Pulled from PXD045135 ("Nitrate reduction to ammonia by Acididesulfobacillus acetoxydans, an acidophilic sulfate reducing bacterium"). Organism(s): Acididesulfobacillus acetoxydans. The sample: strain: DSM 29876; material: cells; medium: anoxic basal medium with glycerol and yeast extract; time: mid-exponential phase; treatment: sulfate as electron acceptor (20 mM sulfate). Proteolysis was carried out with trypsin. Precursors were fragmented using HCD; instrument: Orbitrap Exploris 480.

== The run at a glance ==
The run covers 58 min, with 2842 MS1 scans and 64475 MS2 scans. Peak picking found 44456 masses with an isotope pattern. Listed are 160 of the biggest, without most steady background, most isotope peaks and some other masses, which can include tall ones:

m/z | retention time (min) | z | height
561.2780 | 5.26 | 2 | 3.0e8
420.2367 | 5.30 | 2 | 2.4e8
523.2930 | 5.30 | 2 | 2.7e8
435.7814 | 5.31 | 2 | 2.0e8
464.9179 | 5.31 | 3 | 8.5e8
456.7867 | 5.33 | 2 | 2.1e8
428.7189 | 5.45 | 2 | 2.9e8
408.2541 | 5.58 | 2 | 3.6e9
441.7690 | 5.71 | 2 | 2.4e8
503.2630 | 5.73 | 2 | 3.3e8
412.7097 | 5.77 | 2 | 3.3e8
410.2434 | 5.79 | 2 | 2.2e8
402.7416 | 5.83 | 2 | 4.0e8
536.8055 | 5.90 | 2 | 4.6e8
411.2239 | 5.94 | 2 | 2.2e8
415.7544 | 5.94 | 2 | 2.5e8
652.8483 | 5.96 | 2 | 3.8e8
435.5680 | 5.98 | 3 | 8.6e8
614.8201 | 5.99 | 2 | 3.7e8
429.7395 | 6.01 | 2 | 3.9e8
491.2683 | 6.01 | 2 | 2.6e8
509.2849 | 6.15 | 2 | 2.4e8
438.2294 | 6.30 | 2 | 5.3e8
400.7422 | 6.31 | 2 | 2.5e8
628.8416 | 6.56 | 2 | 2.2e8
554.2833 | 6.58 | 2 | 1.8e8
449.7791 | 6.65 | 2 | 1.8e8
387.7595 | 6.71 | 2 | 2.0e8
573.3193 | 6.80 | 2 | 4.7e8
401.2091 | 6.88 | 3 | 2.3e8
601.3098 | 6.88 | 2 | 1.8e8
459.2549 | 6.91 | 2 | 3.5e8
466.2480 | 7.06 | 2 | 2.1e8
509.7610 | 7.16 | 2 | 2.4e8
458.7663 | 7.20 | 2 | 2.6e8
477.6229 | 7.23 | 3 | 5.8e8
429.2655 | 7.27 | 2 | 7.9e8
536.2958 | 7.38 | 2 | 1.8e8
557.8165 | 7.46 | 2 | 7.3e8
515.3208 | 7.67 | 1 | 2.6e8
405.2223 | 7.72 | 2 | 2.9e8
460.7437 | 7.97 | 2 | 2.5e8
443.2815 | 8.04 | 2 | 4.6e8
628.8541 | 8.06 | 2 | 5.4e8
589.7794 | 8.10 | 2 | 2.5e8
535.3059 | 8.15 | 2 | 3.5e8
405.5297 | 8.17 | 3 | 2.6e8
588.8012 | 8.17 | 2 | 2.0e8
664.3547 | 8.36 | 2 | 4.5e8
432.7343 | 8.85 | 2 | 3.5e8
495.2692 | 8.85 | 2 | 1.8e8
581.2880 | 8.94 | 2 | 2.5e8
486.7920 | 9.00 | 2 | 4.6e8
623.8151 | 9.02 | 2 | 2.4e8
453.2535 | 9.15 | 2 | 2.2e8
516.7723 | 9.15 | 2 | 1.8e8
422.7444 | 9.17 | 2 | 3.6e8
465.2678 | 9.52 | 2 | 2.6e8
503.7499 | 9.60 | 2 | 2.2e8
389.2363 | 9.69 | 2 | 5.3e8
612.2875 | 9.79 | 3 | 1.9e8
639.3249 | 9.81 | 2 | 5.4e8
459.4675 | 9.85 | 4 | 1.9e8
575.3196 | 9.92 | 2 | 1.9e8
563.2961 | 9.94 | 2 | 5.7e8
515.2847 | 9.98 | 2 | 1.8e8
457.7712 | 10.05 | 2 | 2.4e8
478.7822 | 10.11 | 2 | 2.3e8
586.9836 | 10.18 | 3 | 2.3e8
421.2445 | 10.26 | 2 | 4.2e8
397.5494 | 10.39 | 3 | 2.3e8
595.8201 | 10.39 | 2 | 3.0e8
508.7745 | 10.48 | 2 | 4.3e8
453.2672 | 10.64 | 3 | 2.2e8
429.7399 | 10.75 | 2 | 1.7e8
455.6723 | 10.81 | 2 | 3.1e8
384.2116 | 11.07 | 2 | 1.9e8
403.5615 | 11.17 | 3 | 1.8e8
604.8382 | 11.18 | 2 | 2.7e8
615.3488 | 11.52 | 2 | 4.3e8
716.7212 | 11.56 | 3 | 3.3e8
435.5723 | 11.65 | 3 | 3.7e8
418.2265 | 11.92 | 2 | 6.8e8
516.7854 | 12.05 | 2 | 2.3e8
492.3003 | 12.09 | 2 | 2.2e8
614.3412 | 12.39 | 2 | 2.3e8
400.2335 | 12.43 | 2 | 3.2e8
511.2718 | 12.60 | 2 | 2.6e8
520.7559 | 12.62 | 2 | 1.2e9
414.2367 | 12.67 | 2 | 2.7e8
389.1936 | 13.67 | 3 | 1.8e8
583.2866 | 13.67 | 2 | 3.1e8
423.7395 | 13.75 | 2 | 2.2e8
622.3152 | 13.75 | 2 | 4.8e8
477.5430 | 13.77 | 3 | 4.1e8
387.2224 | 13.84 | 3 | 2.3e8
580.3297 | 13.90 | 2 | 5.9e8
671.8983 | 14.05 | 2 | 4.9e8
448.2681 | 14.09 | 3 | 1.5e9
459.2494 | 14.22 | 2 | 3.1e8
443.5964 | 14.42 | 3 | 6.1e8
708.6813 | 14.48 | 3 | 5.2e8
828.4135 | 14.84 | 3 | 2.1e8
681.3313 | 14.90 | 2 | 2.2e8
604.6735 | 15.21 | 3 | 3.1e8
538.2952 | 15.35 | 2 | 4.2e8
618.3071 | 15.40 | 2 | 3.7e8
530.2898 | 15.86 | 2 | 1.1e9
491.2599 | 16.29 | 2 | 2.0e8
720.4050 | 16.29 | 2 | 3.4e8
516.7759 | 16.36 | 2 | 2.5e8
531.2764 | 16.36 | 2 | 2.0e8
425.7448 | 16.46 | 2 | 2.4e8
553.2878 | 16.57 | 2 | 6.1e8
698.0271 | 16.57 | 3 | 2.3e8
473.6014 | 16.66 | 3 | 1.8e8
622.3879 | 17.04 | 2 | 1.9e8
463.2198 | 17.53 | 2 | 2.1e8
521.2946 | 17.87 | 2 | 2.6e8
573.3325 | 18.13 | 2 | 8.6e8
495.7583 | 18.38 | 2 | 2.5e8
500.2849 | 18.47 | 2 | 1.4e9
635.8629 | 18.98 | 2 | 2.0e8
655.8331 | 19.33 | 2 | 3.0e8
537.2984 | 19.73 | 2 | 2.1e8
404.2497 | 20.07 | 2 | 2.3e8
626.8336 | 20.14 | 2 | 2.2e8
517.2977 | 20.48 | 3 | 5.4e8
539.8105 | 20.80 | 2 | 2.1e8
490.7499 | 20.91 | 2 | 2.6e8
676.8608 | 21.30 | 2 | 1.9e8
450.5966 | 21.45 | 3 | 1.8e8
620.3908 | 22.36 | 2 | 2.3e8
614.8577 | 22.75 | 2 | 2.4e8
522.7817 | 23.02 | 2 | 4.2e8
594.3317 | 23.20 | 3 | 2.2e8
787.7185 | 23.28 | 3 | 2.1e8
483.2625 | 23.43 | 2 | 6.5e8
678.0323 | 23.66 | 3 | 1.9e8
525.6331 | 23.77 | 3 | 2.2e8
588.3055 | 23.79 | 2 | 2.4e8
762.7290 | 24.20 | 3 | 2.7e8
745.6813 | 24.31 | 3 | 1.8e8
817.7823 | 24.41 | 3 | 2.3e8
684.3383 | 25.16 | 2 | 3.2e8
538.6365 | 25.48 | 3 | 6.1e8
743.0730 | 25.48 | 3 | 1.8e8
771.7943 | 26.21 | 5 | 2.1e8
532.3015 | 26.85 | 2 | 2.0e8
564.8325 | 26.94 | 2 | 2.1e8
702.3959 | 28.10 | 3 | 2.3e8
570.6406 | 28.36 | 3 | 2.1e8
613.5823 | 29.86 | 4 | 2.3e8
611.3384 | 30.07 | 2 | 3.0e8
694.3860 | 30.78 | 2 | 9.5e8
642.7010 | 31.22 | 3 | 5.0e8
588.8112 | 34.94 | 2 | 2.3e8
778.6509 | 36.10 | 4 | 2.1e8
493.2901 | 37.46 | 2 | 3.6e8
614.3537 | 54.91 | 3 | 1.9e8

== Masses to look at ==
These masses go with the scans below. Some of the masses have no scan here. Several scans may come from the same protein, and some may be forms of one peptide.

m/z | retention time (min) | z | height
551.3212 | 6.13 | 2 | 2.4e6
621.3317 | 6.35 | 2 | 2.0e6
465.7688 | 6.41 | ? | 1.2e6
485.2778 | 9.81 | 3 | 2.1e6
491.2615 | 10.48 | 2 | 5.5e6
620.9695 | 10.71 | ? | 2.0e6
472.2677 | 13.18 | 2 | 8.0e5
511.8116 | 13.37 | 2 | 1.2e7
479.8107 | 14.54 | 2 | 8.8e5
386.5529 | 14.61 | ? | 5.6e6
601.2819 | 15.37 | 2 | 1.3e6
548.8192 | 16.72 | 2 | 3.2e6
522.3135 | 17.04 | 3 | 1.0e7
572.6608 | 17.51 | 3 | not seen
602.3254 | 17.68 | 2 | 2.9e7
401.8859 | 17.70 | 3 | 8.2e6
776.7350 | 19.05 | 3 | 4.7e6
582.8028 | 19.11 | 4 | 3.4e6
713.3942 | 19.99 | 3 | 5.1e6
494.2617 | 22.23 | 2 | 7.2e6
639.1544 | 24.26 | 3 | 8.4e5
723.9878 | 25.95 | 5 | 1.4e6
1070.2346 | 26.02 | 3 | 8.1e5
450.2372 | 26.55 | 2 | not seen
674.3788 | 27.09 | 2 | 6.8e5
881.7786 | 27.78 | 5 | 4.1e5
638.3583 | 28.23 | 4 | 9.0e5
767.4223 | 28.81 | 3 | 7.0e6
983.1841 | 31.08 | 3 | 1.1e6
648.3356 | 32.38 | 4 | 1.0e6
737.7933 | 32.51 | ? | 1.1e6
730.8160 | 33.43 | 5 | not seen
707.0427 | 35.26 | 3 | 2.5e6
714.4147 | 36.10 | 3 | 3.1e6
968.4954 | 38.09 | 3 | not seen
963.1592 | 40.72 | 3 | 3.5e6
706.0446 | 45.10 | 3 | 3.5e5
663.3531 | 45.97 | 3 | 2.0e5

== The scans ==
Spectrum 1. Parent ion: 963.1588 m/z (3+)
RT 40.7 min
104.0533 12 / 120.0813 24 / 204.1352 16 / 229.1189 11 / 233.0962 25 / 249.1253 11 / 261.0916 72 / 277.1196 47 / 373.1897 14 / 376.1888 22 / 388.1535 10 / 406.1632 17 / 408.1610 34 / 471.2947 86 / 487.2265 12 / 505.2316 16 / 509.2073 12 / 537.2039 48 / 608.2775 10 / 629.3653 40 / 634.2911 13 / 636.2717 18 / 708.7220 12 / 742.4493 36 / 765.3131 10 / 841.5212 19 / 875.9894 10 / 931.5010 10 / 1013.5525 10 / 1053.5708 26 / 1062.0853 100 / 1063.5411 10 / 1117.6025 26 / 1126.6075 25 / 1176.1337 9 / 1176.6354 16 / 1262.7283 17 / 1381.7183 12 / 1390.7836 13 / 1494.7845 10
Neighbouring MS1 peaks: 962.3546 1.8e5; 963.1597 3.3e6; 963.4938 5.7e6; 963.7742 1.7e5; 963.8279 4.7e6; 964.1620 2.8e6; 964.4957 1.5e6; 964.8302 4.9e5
Fragment annotation:
ion	m/z
y2	204.1352
y5	471.2947
y7	629.3653
y8	742.4493
y9	841.5212
y13	1262.7283
y14	1390.7836
y17 2+	875.9894
y19 2+	1013.5525
y20 2+	1062.0853
y21 2+	1126.6075
y22 2+	1176.1337
b2	261.0916
b3	408.1610
b4	537.2039
b5	636.2717
b6	765.3131
y18-NH3 2+	931.5010
y20-NH3 2+	1053.5708
y21-H2O 2+	1117.6025
a2	233.0962
a4	509.2073
a5	608.2775
internal EV	229.1189
internal EF-CO	249.1253
internal EF	277.1196
internal PFQ	373.1897
internal FEV	376.1888
internal EFE-H2O	388.1535
internal EFE	406.1632
internal EFEV	505.2316
imm. M	104.0533
imm. F	120.0813
y22 2+ isotope	1176.6354
Peptide matches:
* MEFEVEPFQNFVQGNHLVIGTPGIGK	very strong
From: Uncharacterized protein (DEACI_2468, A0A8S0W8F2)

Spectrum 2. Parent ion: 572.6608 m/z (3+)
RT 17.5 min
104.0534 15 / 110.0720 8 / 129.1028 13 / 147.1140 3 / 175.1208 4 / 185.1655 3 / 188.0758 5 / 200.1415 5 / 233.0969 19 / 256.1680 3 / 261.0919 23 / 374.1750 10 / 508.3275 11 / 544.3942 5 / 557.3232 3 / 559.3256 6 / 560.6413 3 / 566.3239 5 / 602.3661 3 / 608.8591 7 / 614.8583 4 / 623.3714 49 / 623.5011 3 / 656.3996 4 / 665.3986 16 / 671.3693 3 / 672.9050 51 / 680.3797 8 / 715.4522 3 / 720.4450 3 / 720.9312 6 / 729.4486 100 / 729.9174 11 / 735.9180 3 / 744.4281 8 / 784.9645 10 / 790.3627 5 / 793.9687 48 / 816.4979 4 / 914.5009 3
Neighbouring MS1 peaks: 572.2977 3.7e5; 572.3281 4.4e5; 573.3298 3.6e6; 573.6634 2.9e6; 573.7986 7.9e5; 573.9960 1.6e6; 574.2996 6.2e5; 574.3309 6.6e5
Fragment annotation:
ion	m/z
y1	175.1208
y5	602.3661
y6	715.4522
y7	816.4979
y12 2+	680.3797
y13 2+	744.4281
b12 2+	671.3693
y13-NH3 2+	735.9180
a2	200.1415
p-H2O 3+	566.3239
imm. H	110.0720
Peptide matches:
* NLKSYGVHTLDLAKR picked at isotope +1	strong
From: Probable glycine dehydrogenase (decarboxylating) subunit 2 (gcvPB, A0A8S0X104)

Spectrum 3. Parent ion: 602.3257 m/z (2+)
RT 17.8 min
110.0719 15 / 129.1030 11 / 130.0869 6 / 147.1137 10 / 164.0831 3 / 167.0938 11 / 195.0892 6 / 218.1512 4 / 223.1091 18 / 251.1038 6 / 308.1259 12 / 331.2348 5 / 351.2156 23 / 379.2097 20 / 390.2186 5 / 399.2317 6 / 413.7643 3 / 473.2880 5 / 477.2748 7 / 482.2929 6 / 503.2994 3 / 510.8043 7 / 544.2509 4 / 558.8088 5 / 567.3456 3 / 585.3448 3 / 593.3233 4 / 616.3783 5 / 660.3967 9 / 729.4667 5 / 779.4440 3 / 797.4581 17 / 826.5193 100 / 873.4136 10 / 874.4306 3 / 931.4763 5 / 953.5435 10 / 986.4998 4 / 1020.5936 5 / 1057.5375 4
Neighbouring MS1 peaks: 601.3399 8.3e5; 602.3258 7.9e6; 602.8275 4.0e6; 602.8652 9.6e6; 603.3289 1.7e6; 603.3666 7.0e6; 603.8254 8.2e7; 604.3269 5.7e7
Fragment annotation:
ion	m/z
y1	147.1137
y2	218.1512
y3	331.2348
y6	660.3967
y7	797.4581
y7 2+	399.2317
y9	953.5435
y9 2+	477.2748
y10 2+	558.8088
b2	251.1038
b3	308.1259
b5	544.2509
b8	873.4136
b9	986.4998
b10	1057.5375
y1-H2O	129.1030
y1-NH3	130.0869
y7-H2O	779.4440
a2	223.1091
p-H2O 2+	593.3233
imm. H	110.0719
Peptide matches:
* SYGVHTLDLAK	very strong
From: Probable glycine dehydrogenase (decarboxylating) subunit 2 (gcvPB, A0A8S0X104)
Further peaks fit a co-eluting peptide: ALGHPILLGASR, charge 2, m/z 602.87; its peaks: b4 379.2097, y5 503.2994, y6 616.3783, y7 729.4667, y8 826.5193, y10 1020.5936

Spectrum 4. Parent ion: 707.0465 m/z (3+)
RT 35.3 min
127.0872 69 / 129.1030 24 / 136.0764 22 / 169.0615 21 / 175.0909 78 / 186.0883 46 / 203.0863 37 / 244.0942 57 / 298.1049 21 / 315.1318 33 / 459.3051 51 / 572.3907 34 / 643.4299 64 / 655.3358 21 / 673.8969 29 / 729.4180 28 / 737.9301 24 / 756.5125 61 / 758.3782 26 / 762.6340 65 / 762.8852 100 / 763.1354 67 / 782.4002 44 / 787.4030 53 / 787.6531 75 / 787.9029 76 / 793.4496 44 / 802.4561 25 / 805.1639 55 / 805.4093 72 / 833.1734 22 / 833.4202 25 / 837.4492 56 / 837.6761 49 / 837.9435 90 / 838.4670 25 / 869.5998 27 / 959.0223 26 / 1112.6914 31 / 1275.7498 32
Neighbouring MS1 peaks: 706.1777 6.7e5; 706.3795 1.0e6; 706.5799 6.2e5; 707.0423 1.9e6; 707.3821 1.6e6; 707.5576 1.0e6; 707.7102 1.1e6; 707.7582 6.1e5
Fragment annotation:
ion	m/z
y4	459.3051
y5	572.3907
y6	643.4299
y7	756.5125
y8	869.5998
y10	1112.6914
y11	1275.7498
y12 2+	673.8969
y13 2+	737.9301
y17 2+	959.0223
b2	203.0863
y13-NH3 2+	729.4180
y14-NH3 2+	793.4496
a2	175.0909
internal DQA	315.1318
imm. Y	136.0764
Peptide matches:
* AMDQAQQAYNELLALGVKR	strong
From: Flavin-dependent thymidylate synthase (thyX, A0A8S0WLM2)

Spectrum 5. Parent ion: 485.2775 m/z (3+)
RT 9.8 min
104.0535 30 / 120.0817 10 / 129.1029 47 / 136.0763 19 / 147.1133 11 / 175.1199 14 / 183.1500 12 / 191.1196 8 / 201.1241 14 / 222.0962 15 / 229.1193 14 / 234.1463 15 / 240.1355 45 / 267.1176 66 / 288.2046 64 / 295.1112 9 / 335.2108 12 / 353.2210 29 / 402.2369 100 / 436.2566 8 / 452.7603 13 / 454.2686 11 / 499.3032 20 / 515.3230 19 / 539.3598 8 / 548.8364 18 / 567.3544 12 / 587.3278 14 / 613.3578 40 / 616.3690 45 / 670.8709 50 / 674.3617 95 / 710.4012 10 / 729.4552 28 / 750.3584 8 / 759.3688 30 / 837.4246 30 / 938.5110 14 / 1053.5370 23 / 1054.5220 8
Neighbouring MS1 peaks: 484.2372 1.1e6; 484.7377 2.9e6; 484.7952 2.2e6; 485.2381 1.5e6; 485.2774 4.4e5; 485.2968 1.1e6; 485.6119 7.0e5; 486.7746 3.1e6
Fragment annotation:
ion	m/z
y1	175.1199
y2	288.2046
y9 2+	499.3032
y10 2+	548.8364
y11 2+	613.3578
y12 2+	670.8709
b2	229.1193
a2	201.1241
internal KPDI	454.2686
Peptide matches:
* LDEVAAARKPDIR	very strong
From: Probable glycine dehydrogenase (decarboxylating) subunit 2 (gcvPB, A0A8S0X104)

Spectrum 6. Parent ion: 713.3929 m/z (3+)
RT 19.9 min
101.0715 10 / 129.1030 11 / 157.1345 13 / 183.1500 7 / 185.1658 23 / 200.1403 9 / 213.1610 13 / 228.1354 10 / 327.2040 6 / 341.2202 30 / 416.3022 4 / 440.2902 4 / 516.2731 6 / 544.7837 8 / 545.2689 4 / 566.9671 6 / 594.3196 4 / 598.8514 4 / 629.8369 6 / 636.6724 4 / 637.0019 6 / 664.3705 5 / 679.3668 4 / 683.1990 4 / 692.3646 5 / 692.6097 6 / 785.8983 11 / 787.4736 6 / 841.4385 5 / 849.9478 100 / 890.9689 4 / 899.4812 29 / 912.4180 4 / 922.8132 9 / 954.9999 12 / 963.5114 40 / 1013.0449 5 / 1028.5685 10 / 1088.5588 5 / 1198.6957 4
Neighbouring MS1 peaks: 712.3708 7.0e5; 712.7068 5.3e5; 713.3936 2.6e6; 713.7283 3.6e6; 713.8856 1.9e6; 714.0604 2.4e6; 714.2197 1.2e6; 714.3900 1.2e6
Fragment annotation:
ion	m/z
y3	416.3022
y6	787.4736
y15 2+	849.9478
y16 2+	899.4812
y17 2+	963.5114
y18 2+	1013.0449
b2	213.1610
b3	341.2202
b4	440.2902
y1-H2O	129.1030
y3-NH3 2+	200.1403
y12-NH3 2+	692.3646
y15-NH3 2+	841.4385
y16-NH3 2+	890.9689
y17-NH3 2+	954.9999
a2	185.1658
internal VQ	228.1354
internal VQV	327.2040
imm. Q	101.0715
Peptide matches:
* IVQVPSNERGGVDLEELRK	strong
From: Probable glycine dehydrogenase (decarboxylating) subunit 2 (gcvPB, A0A8S0X104)

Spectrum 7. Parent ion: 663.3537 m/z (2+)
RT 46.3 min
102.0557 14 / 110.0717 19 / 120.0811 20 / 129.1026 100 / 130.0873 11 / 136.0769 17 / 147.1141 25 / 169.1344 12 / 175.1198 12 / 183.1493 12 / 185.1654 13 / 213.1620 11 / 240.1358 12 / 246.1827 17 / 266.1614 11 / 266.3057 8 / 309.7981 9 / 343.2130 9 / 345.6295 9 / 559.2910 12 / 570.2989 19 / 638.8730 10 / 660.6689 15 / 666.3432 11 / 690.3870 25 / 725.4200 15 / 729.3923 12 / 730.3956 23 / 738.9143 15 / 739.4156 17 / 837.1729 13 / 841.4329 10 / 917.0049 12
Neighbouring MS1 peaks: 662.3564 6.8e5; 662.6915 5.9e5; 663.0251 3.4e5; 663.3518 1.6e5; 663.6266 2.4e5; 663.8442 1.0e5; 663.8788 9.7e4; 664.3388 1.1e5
Fragment annotation: no assignments
Peptide matches: no confident match

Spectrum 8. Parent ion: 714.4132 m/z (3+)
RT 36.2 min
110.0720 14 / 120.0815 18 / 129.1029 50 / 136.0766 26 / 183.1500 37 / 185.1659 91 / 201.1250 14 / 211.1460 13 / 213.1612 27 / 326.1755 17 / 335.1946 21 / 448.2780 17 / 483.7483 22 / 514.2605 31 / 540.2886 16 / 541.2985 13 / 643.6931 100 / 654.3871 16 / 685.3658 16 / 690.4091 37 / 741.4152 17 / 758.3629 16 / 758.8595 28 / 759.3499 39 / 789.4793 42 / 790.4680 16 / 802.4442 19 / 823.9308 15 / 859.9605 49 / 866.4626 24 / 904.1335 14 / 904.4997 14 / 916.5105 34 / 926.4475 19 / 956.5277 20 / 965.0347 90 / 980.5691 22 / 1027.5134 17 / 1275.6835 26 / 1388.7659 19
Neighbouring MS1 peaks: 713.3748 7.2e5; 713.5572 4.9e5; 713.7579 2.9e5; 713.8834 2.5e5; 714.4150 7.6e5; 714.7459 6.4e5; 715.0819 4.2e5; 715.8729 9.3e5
Fragment annotation:
ion	m/z
y3	335.1946
y4	448.2780
y6	690.4091
y7	789.4793
y12	1275.6835
y13	1388.7659
y15 2+	802.4442
y16 2+	859.9605
y17 2+	916.5105
y18 2+	965.0347
y18 3+	643.6931
b2	213.1612
y1-H2O	129.1029
y18-NH3 2+	956.5277
a2	185.1659
internal PL-CO	183.1500
internal LS	201.1250
internal PL	211.1460
internal PLDSK	541.2985
internal PLDSKL	654.3871
Peptide matches:
* IVPLDSKLSNGDIVEILTSK	very strong
From: GTP diphosphokinase (DEACI_2374, A0A8S0XXG4)

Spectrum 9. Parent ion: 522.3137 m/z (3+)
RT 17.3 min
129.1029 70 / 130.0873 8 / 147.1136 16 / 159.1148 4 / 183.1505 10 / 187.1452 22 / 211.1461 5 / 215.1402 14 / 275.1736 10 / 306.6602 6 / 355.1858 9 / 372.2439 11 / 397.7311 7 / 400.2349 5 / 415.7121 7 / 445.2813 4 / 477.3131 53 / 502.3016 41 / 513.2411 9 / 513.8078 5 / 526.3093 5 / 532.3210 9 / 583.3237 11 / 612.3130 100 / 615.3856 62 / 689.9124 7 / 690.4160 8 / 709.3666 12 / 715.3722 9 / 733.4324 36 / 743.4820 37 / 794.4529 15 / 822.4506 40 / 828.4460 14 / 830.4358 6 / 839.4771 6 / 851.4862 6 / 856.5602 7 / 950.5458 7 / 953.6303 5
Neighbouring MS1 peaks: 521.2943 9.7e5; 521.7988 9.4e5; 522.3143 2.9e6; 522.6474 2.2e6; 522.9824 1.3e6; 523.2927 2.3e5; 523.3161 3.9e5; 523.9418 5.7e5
Fragment annotation:
ion	m/z
y1	147.1136
y3	275.1736
y5	445.2813
y6	502.3016
y7	615.3856
y8	743.4820
y8 2+	372.2439
y9	856.5602
y10 2+	477.3131
y14 2+	689.9124
y15 2+	733.4324
b4	400.2349
b6	612.3130
b6 2+	306.6602
b7	709.3666
b7 2+	355.1858
b8	822.4506
b9	950.5458
b10 2+	532.3210
y1-H2O	129.1029
y1-NH3	130.0873
y11-NH3 2+	526.3093
a2	159.1148
a8	794.4529
internal PL-CO	183.1505
internal PL	211.1461
y14 2+ isotope	690.4160
Peptide matches:
* VSGRPDPLKLGGIGAK	very strong
From: ATP-dependent 6-phosphofructokinase (pfkA, A0A8S0WH36)

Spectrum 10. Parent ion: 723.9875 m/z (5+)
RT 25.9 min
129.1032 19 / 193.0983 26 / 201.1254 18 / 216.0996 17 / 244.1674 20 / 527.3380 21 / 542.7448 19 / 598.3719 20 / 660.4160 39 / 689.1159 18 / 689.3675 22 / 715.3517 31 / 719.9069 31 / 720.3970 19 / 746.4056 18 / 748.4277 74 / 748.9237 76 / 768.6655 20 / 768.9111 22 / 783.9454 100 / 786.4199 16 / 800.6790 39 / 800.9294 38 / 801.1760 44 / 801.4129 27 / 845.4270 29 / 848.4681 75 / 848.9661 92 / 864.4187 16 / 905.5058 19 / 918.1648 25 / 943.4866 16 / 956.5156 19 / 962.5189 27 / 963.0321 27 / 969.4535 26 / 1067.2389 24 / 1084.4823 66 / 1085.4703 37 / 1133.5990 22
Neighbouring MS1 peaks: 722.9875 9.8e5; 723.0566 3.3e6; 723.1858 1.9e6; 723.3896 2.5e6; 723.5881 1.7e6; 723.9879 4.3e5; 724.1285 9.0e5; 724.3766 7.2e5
Fragment annotation: no assignments
Peptide matches: no reliable match

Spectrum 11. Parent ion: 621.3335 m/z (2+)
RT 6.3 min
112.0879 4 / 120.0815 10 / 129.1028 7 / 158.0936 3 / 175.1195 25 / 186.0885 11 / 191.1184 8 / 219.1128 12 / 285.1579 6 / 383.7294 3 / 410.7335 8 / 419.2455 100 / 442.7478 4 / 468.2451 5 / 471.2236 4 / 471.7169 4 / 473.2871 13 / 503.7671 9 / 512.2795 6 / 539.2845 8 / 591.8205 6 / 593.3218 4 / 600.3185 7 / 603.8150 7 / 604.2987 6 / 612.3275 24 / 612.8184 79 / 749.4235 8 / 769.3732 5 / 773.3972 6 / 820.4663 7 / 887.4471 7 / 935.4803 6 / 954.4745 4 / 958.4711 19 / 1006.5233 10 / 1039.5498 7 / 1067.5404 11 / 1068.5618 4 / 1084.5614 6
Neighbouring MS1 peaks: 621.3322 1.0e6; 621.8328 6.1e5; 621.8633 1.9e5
Fragment annotation:
ion	m/z
y1	175.1195
y4	473.2871
y6 2+	383.7294
y7 2+	419.2455
y9 2+	512.2795
b2	219.1128
b7	769.3732
b10	1067.5404
y1-NH3	158.0936
y6-NH3	749.4235
y7-NH3	820.4663
y7-NH3 2+	410.7335
y8-NH3	935.4803
y8-NH3 2+	468.2451
y9-NH3	1006.5233
y9-NH3 2+	503.7671
y10-NH3 2+	539.2845
a2	191.1184
a10	1039.5498
p-H2O 2+	612.3275
p-NH3 2+	612.8184
internal GQ	186.0885
imm. R-NH3	112.0879
imm. F	120.0815
Peptide matches:
* FAADAHRGQLR	very strong
From: GTP diphosphokinase (DEACI_2374, A0A8S0XXG4)

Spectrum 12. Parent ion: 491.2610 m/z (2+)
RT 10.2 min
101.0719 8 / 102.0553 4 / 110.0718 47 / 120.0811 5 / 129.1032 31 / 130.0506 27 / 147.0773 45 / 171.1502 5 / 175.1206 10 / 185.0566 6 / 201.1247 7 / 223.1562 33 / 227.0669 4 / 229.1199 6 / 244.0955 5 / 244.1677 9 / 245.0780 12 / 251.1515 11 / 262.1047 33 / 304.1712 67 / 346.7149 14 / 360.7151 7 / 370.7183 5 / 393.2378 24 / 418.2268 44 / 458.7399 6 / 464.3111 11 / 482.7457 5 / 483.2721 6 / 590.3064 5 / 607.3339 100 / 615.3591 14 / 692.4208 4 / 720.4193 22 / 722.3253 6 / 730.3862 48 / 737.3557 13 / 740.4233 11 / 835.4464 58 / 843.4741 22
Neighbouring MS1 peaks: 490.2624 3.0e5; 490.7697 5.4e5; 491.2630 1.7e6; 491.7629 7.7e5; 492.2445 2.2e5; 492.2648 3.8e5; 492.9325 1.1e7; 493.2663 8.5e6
Fragment annotation:
ion	m/z
y1	147.0773
y2	262.1047
b3	393.2378
b5	607.3339
b5 2+	304.1712
b6	720.4193
b6 2+	360.7151
b7	835.4464
b7 2+	418.2268
y1-NH3	130.0506
y2-H2O	244.0955
y2-NH3	245.0780
b5-NH3	590.3064
a6	692.4208
p-NH3 2+	482.7457
internal DI-CO	201.1247
internal DI	229.1199
imm. Q	101.0719
imm. H	110.0718
Peptide matches:
* RVHVDIDQ	very strong
From: RNA-binding protein KhpA (khpA, A0A8S0WQL9)

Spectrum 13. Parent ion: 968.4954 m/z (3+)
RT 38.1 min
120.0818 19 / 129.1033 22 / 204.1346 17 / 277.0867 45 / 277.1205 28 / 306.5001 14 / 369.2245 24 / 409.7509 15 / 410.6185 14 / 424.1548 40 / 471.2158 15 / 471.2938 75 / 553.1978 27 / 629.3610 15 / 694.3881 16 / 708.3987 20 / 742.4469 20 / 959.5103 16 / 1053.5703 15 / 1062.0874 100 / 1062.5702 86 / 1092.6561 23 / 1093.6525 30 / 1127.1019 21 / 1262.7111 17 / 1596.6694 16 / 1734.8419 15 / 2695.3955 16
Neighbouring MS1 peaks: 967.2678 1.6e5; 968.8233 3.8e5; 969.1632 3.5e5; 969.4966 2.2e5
Relative to scan 1, this peptide measures about 16.01 Da heavier. Recurring here: scan 1's y2, y5, y7 and y8.
Fragment annotation:
ion	m/z
y2	204.1346
y5	471.2938
y7	629.3610
y8	742.4469
b2	277.0867
b3	424.1548
b4	553.1978
y1-H2O	129.1033
y20-NH3 2+	1053.5703
internal EF	277.1205
imm. F	120.0818
Peptide matches:
* M(ox)EFEVEPFQNFVQGNHLVIGTPGIGK	strong
From: Uncharacterized protein (DEACI_2468, A0A8S0W8F2)

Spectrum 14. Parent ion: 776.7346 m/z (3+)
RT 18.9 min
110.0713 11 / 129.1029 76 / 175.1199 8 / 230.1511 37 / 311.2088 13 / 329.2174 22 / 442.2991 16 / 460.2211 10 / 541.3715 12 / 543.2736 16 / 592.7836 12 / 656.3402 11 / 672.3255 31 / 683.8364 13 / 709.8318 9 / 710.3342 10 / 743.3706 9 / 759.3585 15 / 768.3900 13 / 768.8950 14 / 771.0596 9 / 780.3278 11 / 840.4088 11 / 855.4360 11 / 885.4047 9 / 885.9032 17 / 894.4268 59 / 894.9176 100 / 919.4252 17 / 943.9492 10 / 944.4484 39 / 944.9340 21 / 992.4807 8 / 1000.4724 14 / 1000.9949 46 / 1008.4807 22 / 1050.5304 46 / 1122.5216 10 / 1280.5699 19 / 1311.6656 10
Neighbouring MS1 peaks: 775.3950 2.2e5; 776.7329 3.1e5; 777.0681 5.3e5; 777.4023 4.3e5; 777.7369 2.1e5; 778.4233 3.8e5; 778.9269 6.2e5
Fragment annotation:
ion	m/z
y1	175.1199
y8	840.4088
y10	1008.4807
y11	1122.5216
y18 2+	894.4268
y19 2+	943.9492
y20 2+	1000.4724
b2	230.1511
b3	329.2174
b4	442.2991
b5	541.3715
y18-H2O 2+	885.4047
y18-NH3 2+	885.9032
b3-H2O	311.2088
p-NH3 3+	771.0596
imm. H	110.0713
Peptide matches:
* TKVIVPDSAHGTNPATAAMAGYR	strong
From: Probable glycine dehydrogenase (decarboxylating) subunit 2 (gcvPB, A0A8S0X104)

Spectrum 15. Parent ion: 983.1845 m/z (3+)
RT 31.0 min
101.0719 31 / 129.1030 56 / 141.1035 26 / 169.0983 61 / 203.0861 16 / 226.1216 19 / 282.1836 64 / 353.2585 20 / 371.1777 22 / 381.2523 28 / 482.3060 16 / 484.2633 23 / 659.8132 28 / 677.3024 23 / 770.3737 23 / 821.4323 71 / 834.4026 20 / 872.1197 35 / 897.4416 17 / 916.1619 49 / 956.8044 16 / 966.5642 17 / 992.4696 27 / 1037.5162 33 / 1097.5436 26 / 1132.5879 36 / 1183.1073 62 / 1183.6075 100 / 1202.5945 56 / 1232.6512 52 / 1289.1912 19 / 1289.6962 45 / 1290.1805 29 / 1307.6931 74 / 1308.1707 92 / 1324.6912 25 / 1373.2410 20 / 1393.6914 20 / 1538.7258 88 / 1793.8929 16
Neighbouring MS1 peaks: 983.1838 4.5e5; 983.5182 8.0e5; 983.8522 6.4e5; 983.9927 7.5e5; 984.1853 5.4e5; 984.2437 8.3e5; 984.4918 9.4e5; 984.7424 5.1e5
Fragment annotation:
ion	m/z
y9	1037.5162
y14	1538.7258
y21 2+	1132.5879
y22 2+	1183.1073
y23 2+	1232.6512
y24 2+	1289.1912
y26 2+	1373.2410
b2	203.0861
b4	371.1777
b5	484.2633
y1-H2O	129.1030
internal PAL	282.1836
internal PALV	381.2523
y22 2+ isotope	1183.6075
y24 2+ isotope	1289.6962
Peptide matches:
* MAPALVTGNTIVLKPSSETPNNAFEFAK	strong
From: Aldehyde dehydrogenase family (DEACI_1983, A0A8S0XWW4)

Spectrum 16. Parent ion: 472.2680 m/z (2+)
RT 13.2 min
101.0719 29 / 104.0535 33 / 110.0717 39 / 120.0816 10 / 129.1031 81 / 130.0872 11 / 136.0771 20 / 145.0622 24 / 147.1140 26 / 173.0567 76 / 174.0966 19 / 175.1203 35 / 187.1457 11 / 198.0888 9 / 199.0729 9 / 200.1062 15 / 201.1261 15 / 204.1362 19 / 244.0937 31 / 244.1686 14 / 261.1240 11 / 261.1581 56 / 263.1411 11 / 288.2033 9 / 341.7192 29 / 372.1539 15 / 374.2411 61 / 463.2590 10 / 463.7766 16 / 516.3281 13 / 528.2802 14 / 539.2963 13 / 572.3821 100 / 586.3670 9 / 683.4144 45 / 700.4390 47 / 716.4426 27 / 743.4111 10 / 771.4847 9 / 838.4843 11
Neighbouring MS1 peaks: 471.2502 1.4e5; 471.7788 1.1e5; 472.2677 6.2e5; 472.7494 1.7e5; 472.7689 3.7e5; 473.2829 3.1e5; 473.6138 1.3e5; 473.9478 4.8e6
Fragment annotation:
ion	m/z
y1	147.1140
y2	204.1362
y3	261.1581
y4	374.2411
y6	572.3821
y7	700.4390
y8	771.4847
b2	173.0567
b3	244.0937
b4	372.1539
y1-H2O	129.1031
y1-NH3	130.0872
y7-NH3	683.4144
a2	145.0622
p-H2O 2+	463.2590
internal AQ	200.1062
imm. Q	101.0719
Peptide matches:
* DGAQVVLGGK	very strong
From: Aldehyde dehydrogenase family (DEACI_1983, A0A8S0XWW4)

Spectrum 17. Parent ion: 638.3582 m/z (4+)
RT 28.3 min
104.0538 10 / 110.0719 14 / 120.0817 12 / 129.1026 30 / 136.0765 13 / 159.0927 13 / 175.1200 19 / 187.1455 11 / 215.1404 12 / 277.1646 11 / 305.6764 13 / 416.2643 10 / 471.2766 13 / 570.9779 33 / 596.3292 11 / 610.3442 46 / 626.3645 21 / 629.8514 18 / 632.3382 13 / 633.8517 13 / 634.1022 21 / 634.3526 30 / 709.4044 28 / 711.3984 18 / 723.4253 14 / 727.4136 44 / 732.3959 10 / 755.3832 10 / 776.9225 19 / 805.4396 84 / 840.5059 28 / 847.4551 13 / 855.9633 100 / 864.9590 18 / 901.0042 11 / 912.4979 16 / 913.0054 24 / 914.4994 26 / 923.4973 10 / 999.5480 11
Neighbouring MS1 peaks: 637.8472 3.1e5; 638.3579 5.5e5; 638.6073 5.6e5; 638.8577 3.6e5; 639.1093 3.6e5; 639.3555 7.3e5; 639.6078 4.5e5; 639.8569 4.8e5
Fragment annotation:
ion	m/z
y1	175.1200
y3	416.2643
y4 2+	277.1646
y5	610.3442
y5 2+	305.6764
y6	723.4253
y12 2+	711.3984
y13 2+	776.9225
y14 2+	805.4396
y15 2+	855.9633
y15 3+	570.9779
y16 2+	912.4979
b6	626.3645
b7	727.4136
b8	840.5059
b9 2+	471.2766
b16 2+	864.9590
b17 2+	914.4994
b19 2+	999.5480
y15-NH3 2+	847.4551
b7-H2O	709.4044
p-H2O 4+	633.8517
p-NH3 4+	634.1022
internal TL-CO	187.1455
internal TL	215.1404
imm. M	104.0538
imm. H	110.0719
p-NH3 4+ isotope	634.3526
y16 2+ isotope	913.0054
Peptide matches:
* VARDLATLTGMENRVTVLGHLQR	very strong
From: ATP-dependent 6-phosphofructokinase (pfkA, A0A8S0WH36)

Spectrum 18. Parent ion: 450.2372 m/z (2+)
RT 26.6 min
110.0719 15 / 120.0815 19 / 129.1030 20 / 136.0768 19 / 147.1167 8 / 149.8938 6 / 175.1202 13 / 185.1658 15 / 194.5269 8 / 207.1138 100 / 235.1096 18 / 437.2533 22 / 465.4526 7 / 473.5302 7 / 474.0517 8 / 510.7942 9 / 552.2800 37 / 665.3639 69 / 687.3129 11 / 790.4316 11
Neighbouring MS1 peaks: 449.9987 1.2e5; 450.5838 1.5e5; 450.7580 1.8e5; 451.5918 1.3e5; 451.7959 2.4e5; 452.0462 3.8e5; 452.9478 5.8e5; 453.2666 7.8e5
Fragment annotation:
ion	m/z
y1	175.1202
y3	437.2533
y4	552.2800
y5	665.3639
b2	235.1096
a2	207.1138
imm. F	120.0815
imm. Y	136.0768
Peptide matches:
* SFLDVYR	very strong
From: Flavin-dependent thymidylate synthase (thyX, A0A8S0WLM2)

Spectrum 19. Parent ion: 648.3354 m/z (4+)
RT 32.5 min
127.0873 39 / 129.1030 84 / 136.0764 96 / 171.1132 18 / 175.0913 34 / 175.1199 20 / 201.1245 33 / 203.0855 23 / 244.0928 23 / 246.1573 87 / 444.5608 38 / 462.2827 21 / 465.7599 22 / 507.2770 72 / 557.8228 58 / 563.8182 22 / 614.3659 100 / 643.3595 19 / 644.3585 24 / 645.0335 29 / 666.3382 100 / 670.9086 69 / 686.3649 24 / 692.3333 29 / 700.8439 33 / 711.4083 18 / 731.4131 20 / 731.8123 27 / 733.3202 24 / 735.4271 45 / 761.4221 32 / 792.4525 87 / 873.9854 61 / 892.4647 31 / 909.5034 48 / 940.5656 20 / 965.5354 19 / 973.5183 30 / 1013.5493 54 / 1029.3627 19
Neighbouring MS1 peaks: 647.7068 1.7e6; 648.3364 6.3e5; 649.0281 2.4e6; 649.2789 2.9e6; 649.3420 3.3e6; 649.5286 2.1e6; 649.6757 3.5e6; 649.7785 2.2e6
Fragment annotation:
ion	m/z
y1	175.1199
y2	246.1573
y8 2+	465.7599
y10 2+	557.8228
y11 2+	614.3659
y12 2+	670.9086
y13 2+	735.4271
y14 2+	792.4525
y15 2+	873.9854
y16 2+	909.5034
b2	203.0855
a2	175.0913
internal LG	171.1132
internal DQ	244.0928
imm. Y	136.0764
Peptide matches:
* AMDQAQQAYNELLALGVKREDAR	very strong
From: Flavin-dependent thymidylate synthase (thyX, A0A8S0WLM2)

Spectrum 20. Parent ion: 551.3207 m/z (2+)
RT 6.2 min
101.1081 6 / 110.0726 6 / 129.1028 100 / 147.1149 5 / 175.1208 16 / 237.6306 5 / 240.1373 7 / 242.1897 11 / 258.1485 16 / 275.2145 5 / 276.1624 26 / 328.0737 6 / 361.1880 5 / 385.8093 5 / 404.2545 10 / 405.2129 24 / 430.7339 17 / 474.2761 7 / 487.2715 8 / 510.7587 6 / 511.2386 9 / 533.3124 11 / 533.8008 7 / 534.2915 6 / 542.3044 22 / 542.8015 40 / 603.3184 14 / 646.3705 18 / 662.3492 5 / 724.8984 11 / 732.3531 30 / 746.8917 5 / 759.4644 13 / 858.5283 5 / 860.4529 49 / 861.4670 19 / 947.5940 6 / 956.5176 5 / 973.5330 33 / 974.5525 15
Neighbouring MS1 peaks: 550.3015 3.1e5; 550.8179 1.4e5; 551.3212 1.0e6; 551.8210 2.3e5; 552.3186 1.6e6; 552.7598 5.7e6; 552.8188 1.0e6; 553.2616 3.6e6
Fragment annotation:
ion	m/z
y1	175.1208
y3	361.1880
y4	474.2761
y5	603.3184
y6	732.3531
y7	860.4529
y7 2+	430.7339
y8	973.5330
y8 2+	487.2715
b2	242.1897
y8-NH3	956.5176
a1	101.1081
p-H2O 2+	542.3044
p-NH3 2+	542.8015
internal KE-H2O	240.1373
internal KE	258.1485
Peptide matches:
* KLKEEIGER	very strong
From: Benzoyl-CoA reductase subunit B (DEACI_1856, A0A8S0VWT2)

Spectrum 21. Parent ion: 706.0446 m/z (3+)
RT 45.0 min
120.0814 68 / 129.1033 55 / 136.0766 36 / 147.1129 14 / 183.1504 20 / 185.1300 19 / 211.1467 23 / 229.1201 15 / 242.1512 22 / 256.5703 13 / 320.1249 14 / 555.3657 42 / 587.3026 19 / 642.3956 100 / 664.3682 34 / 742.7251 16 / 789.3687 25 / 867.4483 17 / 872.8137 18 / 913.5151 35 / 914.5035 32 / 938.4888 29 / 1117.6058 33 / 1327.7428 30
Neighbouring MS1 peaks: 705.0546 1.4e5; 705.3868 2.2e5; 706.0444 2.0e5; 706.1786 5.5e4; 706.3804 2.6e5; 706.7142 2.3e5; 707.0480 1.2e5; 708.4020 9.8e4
Fragment annotation:
ion	m/z
y5	555.3657
y6	642.3956
y9	913.5151
y11	1117.6058
y13	1327.7428
b3	242.1512
internal PL-CO	183.1504
internal AI	185.1300
internal PL	211.1467
internal GDF	320.1249
imm. F	120.0814
Peptide matches:
* GAIEGDFVPLGFGDVSGILPR	strong
From: ATP-dependent 6-phosphofructokinase (pfkA, A0A8S0WH36)

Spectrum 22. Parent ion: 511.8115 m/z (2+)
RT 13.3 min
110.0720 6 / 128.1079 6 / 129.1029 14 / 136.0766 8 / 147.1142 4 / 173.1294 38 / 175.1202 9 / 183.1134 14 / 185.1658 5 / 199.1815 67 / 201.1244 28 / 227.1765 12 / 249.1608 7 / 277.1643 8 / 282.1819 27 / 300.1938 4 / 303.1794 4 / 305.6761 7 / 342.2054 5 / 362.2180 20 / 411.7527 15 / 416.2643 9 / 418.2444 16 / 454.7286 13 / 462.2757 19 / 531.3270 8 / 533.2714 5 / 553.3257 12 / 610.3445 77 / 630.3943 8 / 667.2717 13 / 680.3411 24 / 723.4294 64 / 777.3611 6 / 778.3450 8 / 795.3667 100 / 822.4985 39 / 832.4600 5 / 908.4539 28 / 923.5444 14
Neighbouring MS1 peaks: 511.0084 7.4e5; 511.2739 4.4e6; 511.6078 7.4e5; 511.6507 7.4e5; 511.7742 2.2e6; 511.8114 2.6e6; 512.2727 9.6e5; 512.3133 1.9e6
Against scan 17, this peptide measures about 1527.80 Da lighter. Recurring here: scan 17's y1, y3, y4 2+, y5, y5 2+ and y6.
Fragment annotation:
ion	m/z
y1	175.1202
y2	303.1794
y3	416.2643
y4	553.3257
y4 2+	277.1643
y5	610.3445
y5 2+	305.6761
y6	723.4294
y6 2+	362.2180
y7	822.4985
y7 2+	411.7527
y8	923.5444
y8 2+	462.2757
b2	201.1244
b3	300.1938
b2-H2O	183.1134
b3-H2O	282.1819
a2	173.1294
imm. H	110.0720
Peptide matches:
* VTVLGHLQR	very strong
From: ATP-dependent 6-phosphofructokinase (pfkA, A0A8S0WH36)

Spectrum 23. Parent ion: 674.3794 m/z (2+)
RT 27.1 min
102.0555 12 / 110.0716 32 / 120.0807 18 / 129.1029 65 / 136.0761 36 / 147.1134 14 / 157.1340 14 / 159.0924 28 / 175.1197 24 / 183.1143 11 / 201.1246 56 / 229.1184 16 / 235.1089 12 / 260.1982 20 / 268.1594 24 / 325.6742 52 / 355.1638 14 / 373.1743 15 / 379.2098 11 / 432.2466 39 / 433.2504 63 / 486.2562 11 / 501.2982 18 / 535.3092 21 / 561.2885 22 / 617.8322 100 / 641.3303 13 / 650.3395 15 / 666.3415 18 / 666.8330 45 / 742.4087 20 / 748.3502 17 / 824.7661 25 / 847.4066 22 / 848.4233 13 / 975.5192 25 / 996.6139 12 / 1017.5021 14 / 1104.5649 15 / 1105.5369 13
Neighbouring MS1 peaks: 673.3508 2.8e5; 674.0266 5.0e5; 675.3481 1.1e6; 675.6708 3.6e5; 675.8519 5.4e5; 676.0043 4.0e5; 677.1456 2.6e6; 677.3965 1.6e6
Fragment annotation: no assignments
Peptide matches: no confident match

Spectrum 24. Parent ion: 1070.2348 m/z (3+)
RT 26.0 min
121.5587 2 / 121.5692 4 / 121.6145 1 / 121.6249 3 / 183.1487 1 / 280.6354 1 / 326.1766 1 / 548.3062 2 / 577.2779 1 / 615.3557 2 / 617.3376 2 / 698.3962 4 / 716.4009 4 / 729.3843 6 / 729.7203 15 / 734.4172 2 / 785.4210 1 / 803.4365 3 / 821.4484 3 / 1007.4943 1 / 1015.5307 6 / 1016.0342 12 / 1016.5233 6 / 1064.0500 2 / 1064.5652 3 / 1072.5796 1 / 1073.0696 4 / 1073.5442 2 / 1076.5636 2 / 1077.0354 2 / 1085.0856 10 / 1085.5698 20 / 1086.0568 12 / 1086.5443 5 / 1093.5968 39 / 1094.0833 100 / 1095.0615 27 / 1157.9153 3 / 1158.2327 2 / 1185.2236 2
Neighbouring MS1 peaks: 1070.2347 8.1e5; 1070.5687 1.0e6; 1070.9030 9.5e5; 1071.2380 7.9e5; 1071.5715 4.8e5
Fragment annotation: no assignments
Peptide matches: not identified

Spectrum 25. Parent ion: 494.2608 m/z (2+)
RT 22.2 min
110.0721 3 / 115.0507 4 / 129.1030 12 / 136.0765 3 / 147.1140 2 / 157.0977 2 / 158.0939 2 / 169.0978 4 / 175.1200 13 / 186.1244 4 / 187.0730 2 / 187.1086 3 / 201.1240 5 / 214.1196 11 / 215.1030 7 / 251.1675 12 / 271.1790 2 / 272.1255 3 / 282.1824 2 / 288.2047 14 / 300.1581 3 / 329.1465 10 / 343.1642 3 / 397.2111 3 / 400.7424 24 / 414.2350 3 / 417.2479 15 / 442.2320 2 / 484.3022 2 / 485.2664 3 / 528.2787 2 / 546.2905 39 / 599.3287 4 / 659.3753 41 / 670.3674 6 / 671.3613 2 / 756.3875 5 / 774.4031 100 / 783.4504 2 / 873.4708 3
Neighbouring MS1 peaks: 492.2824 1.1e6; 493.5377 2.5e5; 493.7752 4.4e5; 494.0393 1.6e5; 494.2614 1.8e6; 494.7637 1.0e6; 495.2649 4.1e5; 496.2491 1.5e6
Fragment annotation:
ion	m/z
y1	175.1200
y2	288.2047
y3	417.2479
y4	546.2905
y5	659.3753
y6	774.4031
y7	873.4708
b2	115.0507
b3	214.1196
b4	329.1465
b5	442.2320
y1-NH3	158.0939
y2-NH3	271.1790
y4-H2O	528.2787
y6-H2O	756.3875
a3	186.1244
a5	414.2350
internal GV-CO	129.1030
internal GV	157.0977
internal VD-CO	187.1086
internal VD	215.1030
internal GVD	272.1255
internal LEEL	485.2664
Peptide matches:
* GGVDLEELR	very strong
From: Probable glycine dehydrogenase (decarboxylating) subunit 2 (gcvPB, A0A8S0X104)

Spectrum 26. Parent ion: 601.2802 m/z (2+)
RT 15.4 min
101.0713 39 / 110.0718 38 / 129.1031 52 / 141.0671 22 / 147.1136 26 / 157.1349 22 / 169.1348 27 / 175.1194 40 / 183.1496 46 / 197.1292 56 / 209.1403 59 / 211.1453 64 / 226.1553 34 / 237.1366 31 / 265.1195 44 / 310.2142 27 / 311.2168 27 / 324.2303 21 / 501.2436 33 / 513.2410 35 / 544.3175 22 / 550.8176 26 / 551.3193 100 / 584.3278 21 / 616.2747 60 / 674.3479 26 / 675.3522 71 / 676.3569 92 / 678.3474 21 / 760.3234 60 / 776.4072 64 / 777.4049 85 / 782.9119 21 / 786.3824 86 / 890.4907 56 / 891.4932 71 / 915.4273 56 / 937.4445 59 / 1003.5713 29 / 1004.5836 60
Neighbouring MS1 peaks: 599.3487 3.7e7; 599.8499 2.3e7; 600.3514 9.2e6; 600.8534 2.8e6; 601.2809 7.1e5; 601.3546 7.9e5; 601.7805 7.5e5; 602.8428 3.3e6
Fragment annotation:
ion	m/z
y1	175.1194
y3	501.2436
y4	616.2747
y6	786.3824
y7	915.4273
y8-H2O 2+	513.2410
b2-H2O	141.0671
imm. Q	101.0713
Peptide matches:
* GTQEGIDYYR	very strong
From: Benzoyl-CoA reductase subunit B (DEACI_1856, A0A8S0VWT2)

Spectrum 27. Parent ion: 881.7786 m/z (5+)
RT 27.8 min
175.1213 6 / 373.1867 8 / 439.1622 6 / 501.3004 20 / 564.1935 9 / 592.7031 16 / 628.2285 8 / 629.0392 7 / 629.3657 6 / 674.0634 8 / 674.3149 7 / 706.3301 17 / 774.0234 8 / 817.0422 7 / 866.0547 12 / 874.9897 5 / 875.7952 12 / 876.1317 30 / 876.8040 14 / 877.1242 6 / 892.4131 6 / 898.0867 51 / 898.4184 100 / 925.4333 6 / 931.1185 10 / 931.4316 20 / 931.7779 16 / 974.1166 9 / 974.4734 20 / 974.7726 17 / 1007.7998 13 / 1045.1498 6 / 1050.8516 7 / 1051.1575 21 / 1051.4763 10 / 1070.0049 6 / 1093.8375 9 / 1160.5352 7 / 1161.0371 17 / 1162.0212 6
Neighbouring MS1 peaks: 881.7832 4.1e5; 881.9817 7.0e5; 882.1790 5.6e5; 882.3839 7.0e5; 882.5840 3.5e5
Fragment annotation: no assignments
Peptide matches: no peptide assigned

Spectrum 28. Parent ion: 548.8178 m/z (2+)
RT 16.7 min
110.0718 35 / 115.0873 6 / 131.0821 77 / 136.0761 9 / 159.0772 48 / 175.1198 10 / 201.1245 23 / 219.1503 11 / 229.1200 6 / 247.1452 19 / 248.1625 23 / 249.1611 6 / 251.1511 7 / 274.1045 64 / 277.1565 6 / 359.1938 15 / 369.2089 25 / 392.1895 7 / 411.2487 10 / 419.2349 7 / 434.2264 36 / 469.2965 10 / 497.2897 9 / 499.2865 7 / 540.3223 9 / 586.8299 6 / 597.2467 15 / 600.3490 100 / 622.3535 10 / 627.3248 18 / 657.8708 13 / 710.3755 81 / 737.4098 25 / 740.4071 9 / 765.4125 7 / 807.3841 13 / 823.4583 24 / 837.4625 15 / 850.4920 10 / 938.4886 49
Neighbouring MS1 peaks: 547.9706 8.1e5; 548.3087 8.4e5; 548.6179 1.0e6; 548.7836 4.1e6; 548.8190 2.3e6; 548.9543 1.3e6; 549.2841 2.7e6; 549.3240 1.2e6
Fragment annotation:
ion	m/z
y1	175.1198
y6	600.3490
y7	737.4098
y7 2+	369.2089
y8	850.4920
y9 2+	499.2865
b2	247.1452
b4	497.2897
a2	219.1503
a4	469.2965
imm. H	110.0718
Peptide matches:
* VFIHPSLAGR	very strong
From: Molybdopterin oxidoreductase Fe4S4 domain protein (DEACI_0402, A0A8S0Y1P8)
Further peaks fit a co-eluting peptide: SADIYLGETK, charge 2, m/z 548.78; its peaks: b2 159.0772, y2 248.1625, b3 274.1045, y4 434.2264, y6 710.3755, y7 823.4583, y8 938.4886

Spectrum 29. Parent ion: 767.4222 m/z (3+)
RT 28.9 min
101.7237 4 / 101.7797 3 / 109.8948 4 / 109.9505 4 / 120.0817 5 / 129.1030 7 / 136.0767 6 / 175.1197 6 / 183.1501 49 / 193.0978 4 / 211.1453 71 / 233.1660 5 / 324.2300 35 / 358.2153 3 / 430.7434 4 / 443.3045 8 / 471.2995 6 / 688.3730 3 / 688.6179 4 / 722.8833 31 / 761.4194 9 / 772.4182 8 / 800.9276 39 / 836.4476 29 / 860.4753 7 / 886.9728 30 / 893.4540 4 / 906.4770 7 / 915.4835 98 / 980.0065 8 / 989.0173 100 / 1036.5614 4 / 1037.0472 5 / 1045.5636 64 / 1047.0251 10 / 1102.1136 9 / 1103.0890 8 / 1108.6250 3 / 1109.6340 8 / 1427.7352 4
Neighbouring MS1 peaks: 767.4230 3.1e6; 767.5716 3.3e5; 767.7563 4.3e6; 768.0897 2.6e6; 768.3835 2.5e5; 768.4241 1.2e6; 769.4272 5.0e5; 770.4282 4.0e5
Fragment annotation:
ion	m/z
y1	175.1197
y8	860.4753
y8 2+	430.7434
y14 2+	722.8833
y15 2+	772.4182
y16 2+	800.9276
y17 2+	836.4476
y18 2+	886.9728
y19 2+	915.4835
y20 2+	989.0173
y21 2+	1045.5636
b2	211.1453
b3	324.2300
b4	471.2995
y14-NH3	1427.7352
y19-H2O 2+	906.4770
y20-H2O 2+	980.0065
y21-H2O 2+	1036.5614
y21-NH3 2+	1037.0472
a2	183.1501
a4	443.3045
p-H2O 3+	761.4194
imm. F	120.0817
Peptide matches:
* PLLFGTAGVPLSATDRSSQGGIR	very strong
From: AP endonuclease 2 (DEACI_1748, A0A8S0XZU9)

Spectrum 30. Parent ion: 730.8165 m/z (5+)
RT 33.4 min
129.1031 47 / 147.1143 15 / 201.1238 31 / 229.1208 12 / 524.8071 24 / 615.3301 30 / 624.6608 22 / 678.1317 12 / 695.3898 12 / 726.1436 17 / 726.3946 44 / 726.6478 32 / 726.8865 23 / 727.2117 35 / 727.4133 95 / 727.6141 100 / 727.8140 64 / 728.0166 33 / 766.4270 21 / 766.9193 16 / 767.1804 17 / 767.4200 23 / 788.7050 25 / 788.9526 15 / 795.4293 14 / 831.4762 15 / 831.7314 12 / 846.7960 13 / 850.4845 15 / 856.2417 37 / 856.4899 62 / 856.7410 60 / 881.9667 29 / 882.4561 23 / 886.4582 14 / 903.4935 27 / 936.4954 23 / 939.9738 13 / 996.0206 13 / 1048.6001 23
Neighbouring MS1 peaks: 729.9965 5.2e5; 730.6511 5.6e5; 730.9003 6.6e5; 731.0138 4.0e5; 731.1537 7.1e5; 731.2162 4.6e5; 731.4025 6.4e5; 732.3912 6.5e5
Fragment annotation: no assignments
Peptide matches: no peptide assigned

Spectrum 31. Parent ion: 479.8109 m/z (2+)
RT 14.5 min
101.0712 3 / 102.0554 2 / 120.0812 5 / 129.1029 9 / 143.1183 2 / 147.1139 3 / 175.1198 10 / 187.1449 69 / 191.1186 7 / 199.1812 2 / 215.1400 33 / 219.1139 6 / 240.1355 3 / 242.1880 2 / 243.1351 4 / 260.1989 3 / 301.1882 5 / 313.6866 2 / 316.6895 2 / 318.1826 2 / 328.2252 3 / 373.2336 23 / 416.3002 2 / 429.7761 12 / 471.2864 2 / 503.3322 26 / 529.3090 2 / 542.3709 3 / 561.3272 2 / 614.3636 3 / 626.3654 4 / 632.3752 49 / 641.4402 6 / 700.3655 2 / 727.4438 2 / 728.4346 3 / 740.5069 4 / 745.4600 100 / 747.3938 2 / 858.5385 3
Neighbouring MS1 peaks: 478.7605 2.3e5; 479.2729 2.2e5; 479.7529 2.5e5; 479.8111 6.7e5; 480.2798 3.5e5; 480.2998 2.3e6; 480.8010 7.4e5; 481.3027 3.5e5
Fragment annotation:
ion	m/z
y1	147.1139
y3	301.1882
y5	542.3709
y6	641.4402
y7	740.5069
b2	219.1139
b3	318.1826
y1-H2O	129.1029
a2	191.1186
imm. F	120.0812
Peptide matches:
* AFVVLKPGK	strong
From: AMP-dependent synthetase/ligase (DEACI_1873, A0A8S0X500)
Further peaks fit a co-eluting peptide: TLLESIKR, charge 2, m/z 480.30; its peaks: y1 175.1198, b2 215.1400, b3 328.2252, y3 416.3002, y4 503.3322, y5 632.3752, y6 745.4600

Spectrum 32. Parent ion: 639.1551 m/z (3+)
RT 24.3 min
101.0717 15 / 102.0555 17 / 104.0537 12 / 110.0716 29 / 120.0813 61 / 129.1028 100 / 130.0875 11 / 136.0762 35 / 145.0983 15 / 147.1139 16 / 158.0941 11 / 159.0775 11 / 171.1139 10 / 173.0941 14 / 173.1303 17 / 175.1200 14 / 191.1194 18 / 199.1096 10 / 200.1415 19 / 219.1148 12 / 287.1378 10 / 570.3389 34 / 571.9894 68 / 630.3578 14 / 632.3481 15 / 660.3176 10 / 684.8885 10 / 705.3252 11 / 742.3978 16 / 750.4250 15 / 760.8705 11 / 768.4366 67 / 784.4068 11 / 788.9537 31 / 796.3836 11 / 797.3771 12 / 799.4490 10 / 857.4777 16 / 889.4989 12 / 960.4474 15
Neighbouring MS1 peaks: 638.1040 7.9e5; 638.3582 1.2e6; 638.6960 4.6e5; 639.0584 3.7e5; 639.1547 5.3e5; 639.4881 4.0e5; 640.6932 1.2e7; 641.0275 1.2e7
Fragment annotation: no assignments
Peptide matches: unassigned

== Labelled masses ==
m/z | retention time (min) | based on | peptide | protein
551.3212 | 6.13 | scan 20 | KLKEEIGER | Benzoyl-CoA reductase subunit B (A0A8S0VWT2)
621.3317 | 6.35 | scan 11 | FAADAHRGQLR | GTP diphosphokinase (A0A8S0XXG4)
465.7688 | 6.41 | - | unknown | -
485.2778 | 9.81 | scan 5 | LDEVAAARKPDIR | gcvPB
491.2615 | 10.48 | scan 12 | RVHVDIDQ | khpA
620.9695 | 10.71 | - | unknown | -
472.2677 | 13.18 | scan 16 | DGAQVVLGGK | Aldehyde dehydrogenase family (A0A8S0XWW4)
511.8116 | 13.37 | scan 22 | VTVLGHLQR | pfkA
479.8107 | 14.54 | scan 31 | AFVVLKPGK | AMP-dependent synthetase/ligase (A0A8S0X500)
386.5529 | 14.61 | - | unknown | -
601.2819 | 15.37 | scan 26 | GTQEGIDYYR | Benzoyl-CoA reductase subunit B (A0A8S0VWT2)
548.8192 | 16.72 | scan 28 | VFIHPSLAGR | Molybdopterin oxidoreductase Fe4S4 domain protein (A0A8S0Y1P8)
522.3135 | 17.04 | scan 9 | VSGRPDPLKLGGIGAK | pfkA
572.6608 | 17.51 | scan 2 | NLKSYGVHTLDLAKR picked at isotope +1 | gcvPB
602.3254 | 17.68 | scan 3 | SYGVHTLDLAK | gcvPB
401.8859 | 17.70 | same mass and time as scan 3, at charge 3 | SYGVHTLDLAK | gcvPB
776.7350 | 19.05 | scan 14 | TKVIVPDSAHGTNPATAAMAGYR | gcvPB
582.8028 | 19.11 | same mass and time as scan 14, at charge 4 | TKVIVPDSAHGTNPATAAMAGYR | gcvPB
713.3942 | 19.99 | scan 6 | IVQVPSNERGGVDLEELRK | gcvPB
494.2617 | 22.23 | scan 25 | GGVDLEELR | gcvPB
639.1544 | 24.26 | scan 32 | unknown | -
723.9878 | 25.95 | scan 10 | unknown | -
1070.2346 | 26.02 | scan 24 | unknown | -
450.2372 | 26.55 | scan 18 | SFLDVYR | thyX
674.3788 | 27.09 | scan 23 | unknown | -
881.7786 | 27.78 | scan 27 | unknown | -
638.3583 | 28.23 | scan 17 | VARDLATLTGMENRVTVLGHLQR | pfkA
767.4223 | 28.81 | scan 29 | PLLFGTAGVPLSATDRSSQGGIR | AP endonuclease 2 (A0A8S0XZU9)
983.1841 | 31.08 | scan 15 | MAPALVTGNTIVLKPSSETPNNAFEFAK | Aldehyde dehydrogenase family (A0A8S0XWW4)
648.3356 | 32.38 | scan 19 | AMDQAQQAYNELLALGVKREDAR | thyX
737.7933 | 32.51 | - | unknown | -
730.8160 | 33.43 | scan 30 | unknown | -
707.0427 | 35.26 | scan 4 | AMDQAQQAYNELLALGVKR | thyX
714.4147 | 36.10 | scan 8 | IVPLDSKLSNGDIVEILTSK | GTP diphosphokinase (A0A8S0XXG4)
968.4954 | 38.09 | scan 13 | M(ox)EFEVEPFQNFVQGNHLVIGTPGIGK | Uncharacterized protein (A0A8S0W8F2)
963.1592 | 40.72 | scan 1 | MEFEVEPFQNFVQGNHLVIGTPGIGK | Uncharacterized protein (A0A8S0W8F2)
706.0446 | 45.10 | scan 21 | GAIEGDFVPLGFGDVSGILPR | pfkA
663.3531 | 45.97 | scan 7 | unknown | -

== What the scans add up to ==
- Scans 2, 3, 5, 6, 14 and 25: 6 peptides of Probable glycine dehydrogenase (decarboxylating) subunit 2 (gcvPB, A0A8S0X104). These scans cover residues 163-204, 389-403 and 470-482 of its 487 residues.
- Scans 4, 18 and 19: 3 peptides of Flavin-dependent thymidylate synthase (thyX, A0A8S0WLM2). These scans cover residues 125-147 and 166-172 of its 210 residues.
- Scans 8 and 11: 2 peptides of GTP diphosphokinase (DEACI_2374, A0A8S0XXG4). These scans cover residues 28-38 and 429-448 of its 722 residues.
- Scans 9, 17, 21 and 22: 4 peptides of ATP-dependent 6-phosphofructokinase (pfkA, A0A8S0WH36). These scans cover residues 43-63 and 248-286 of its 359 residues.
- Scans 15 and 16: 2 peptides of Aldehyde dehydrogenase family (DEACI_1983, A0A8S0XWW4). These scans cover residues 160-187 and 344-353 of its 482 residues.
- Scans 20 and 26: 2 peptides of Benzoyl-CoA reductase subunit B (DEACI_1856, A0A8S0VWT2). These scans cover residues 234-252 of its 409 residues.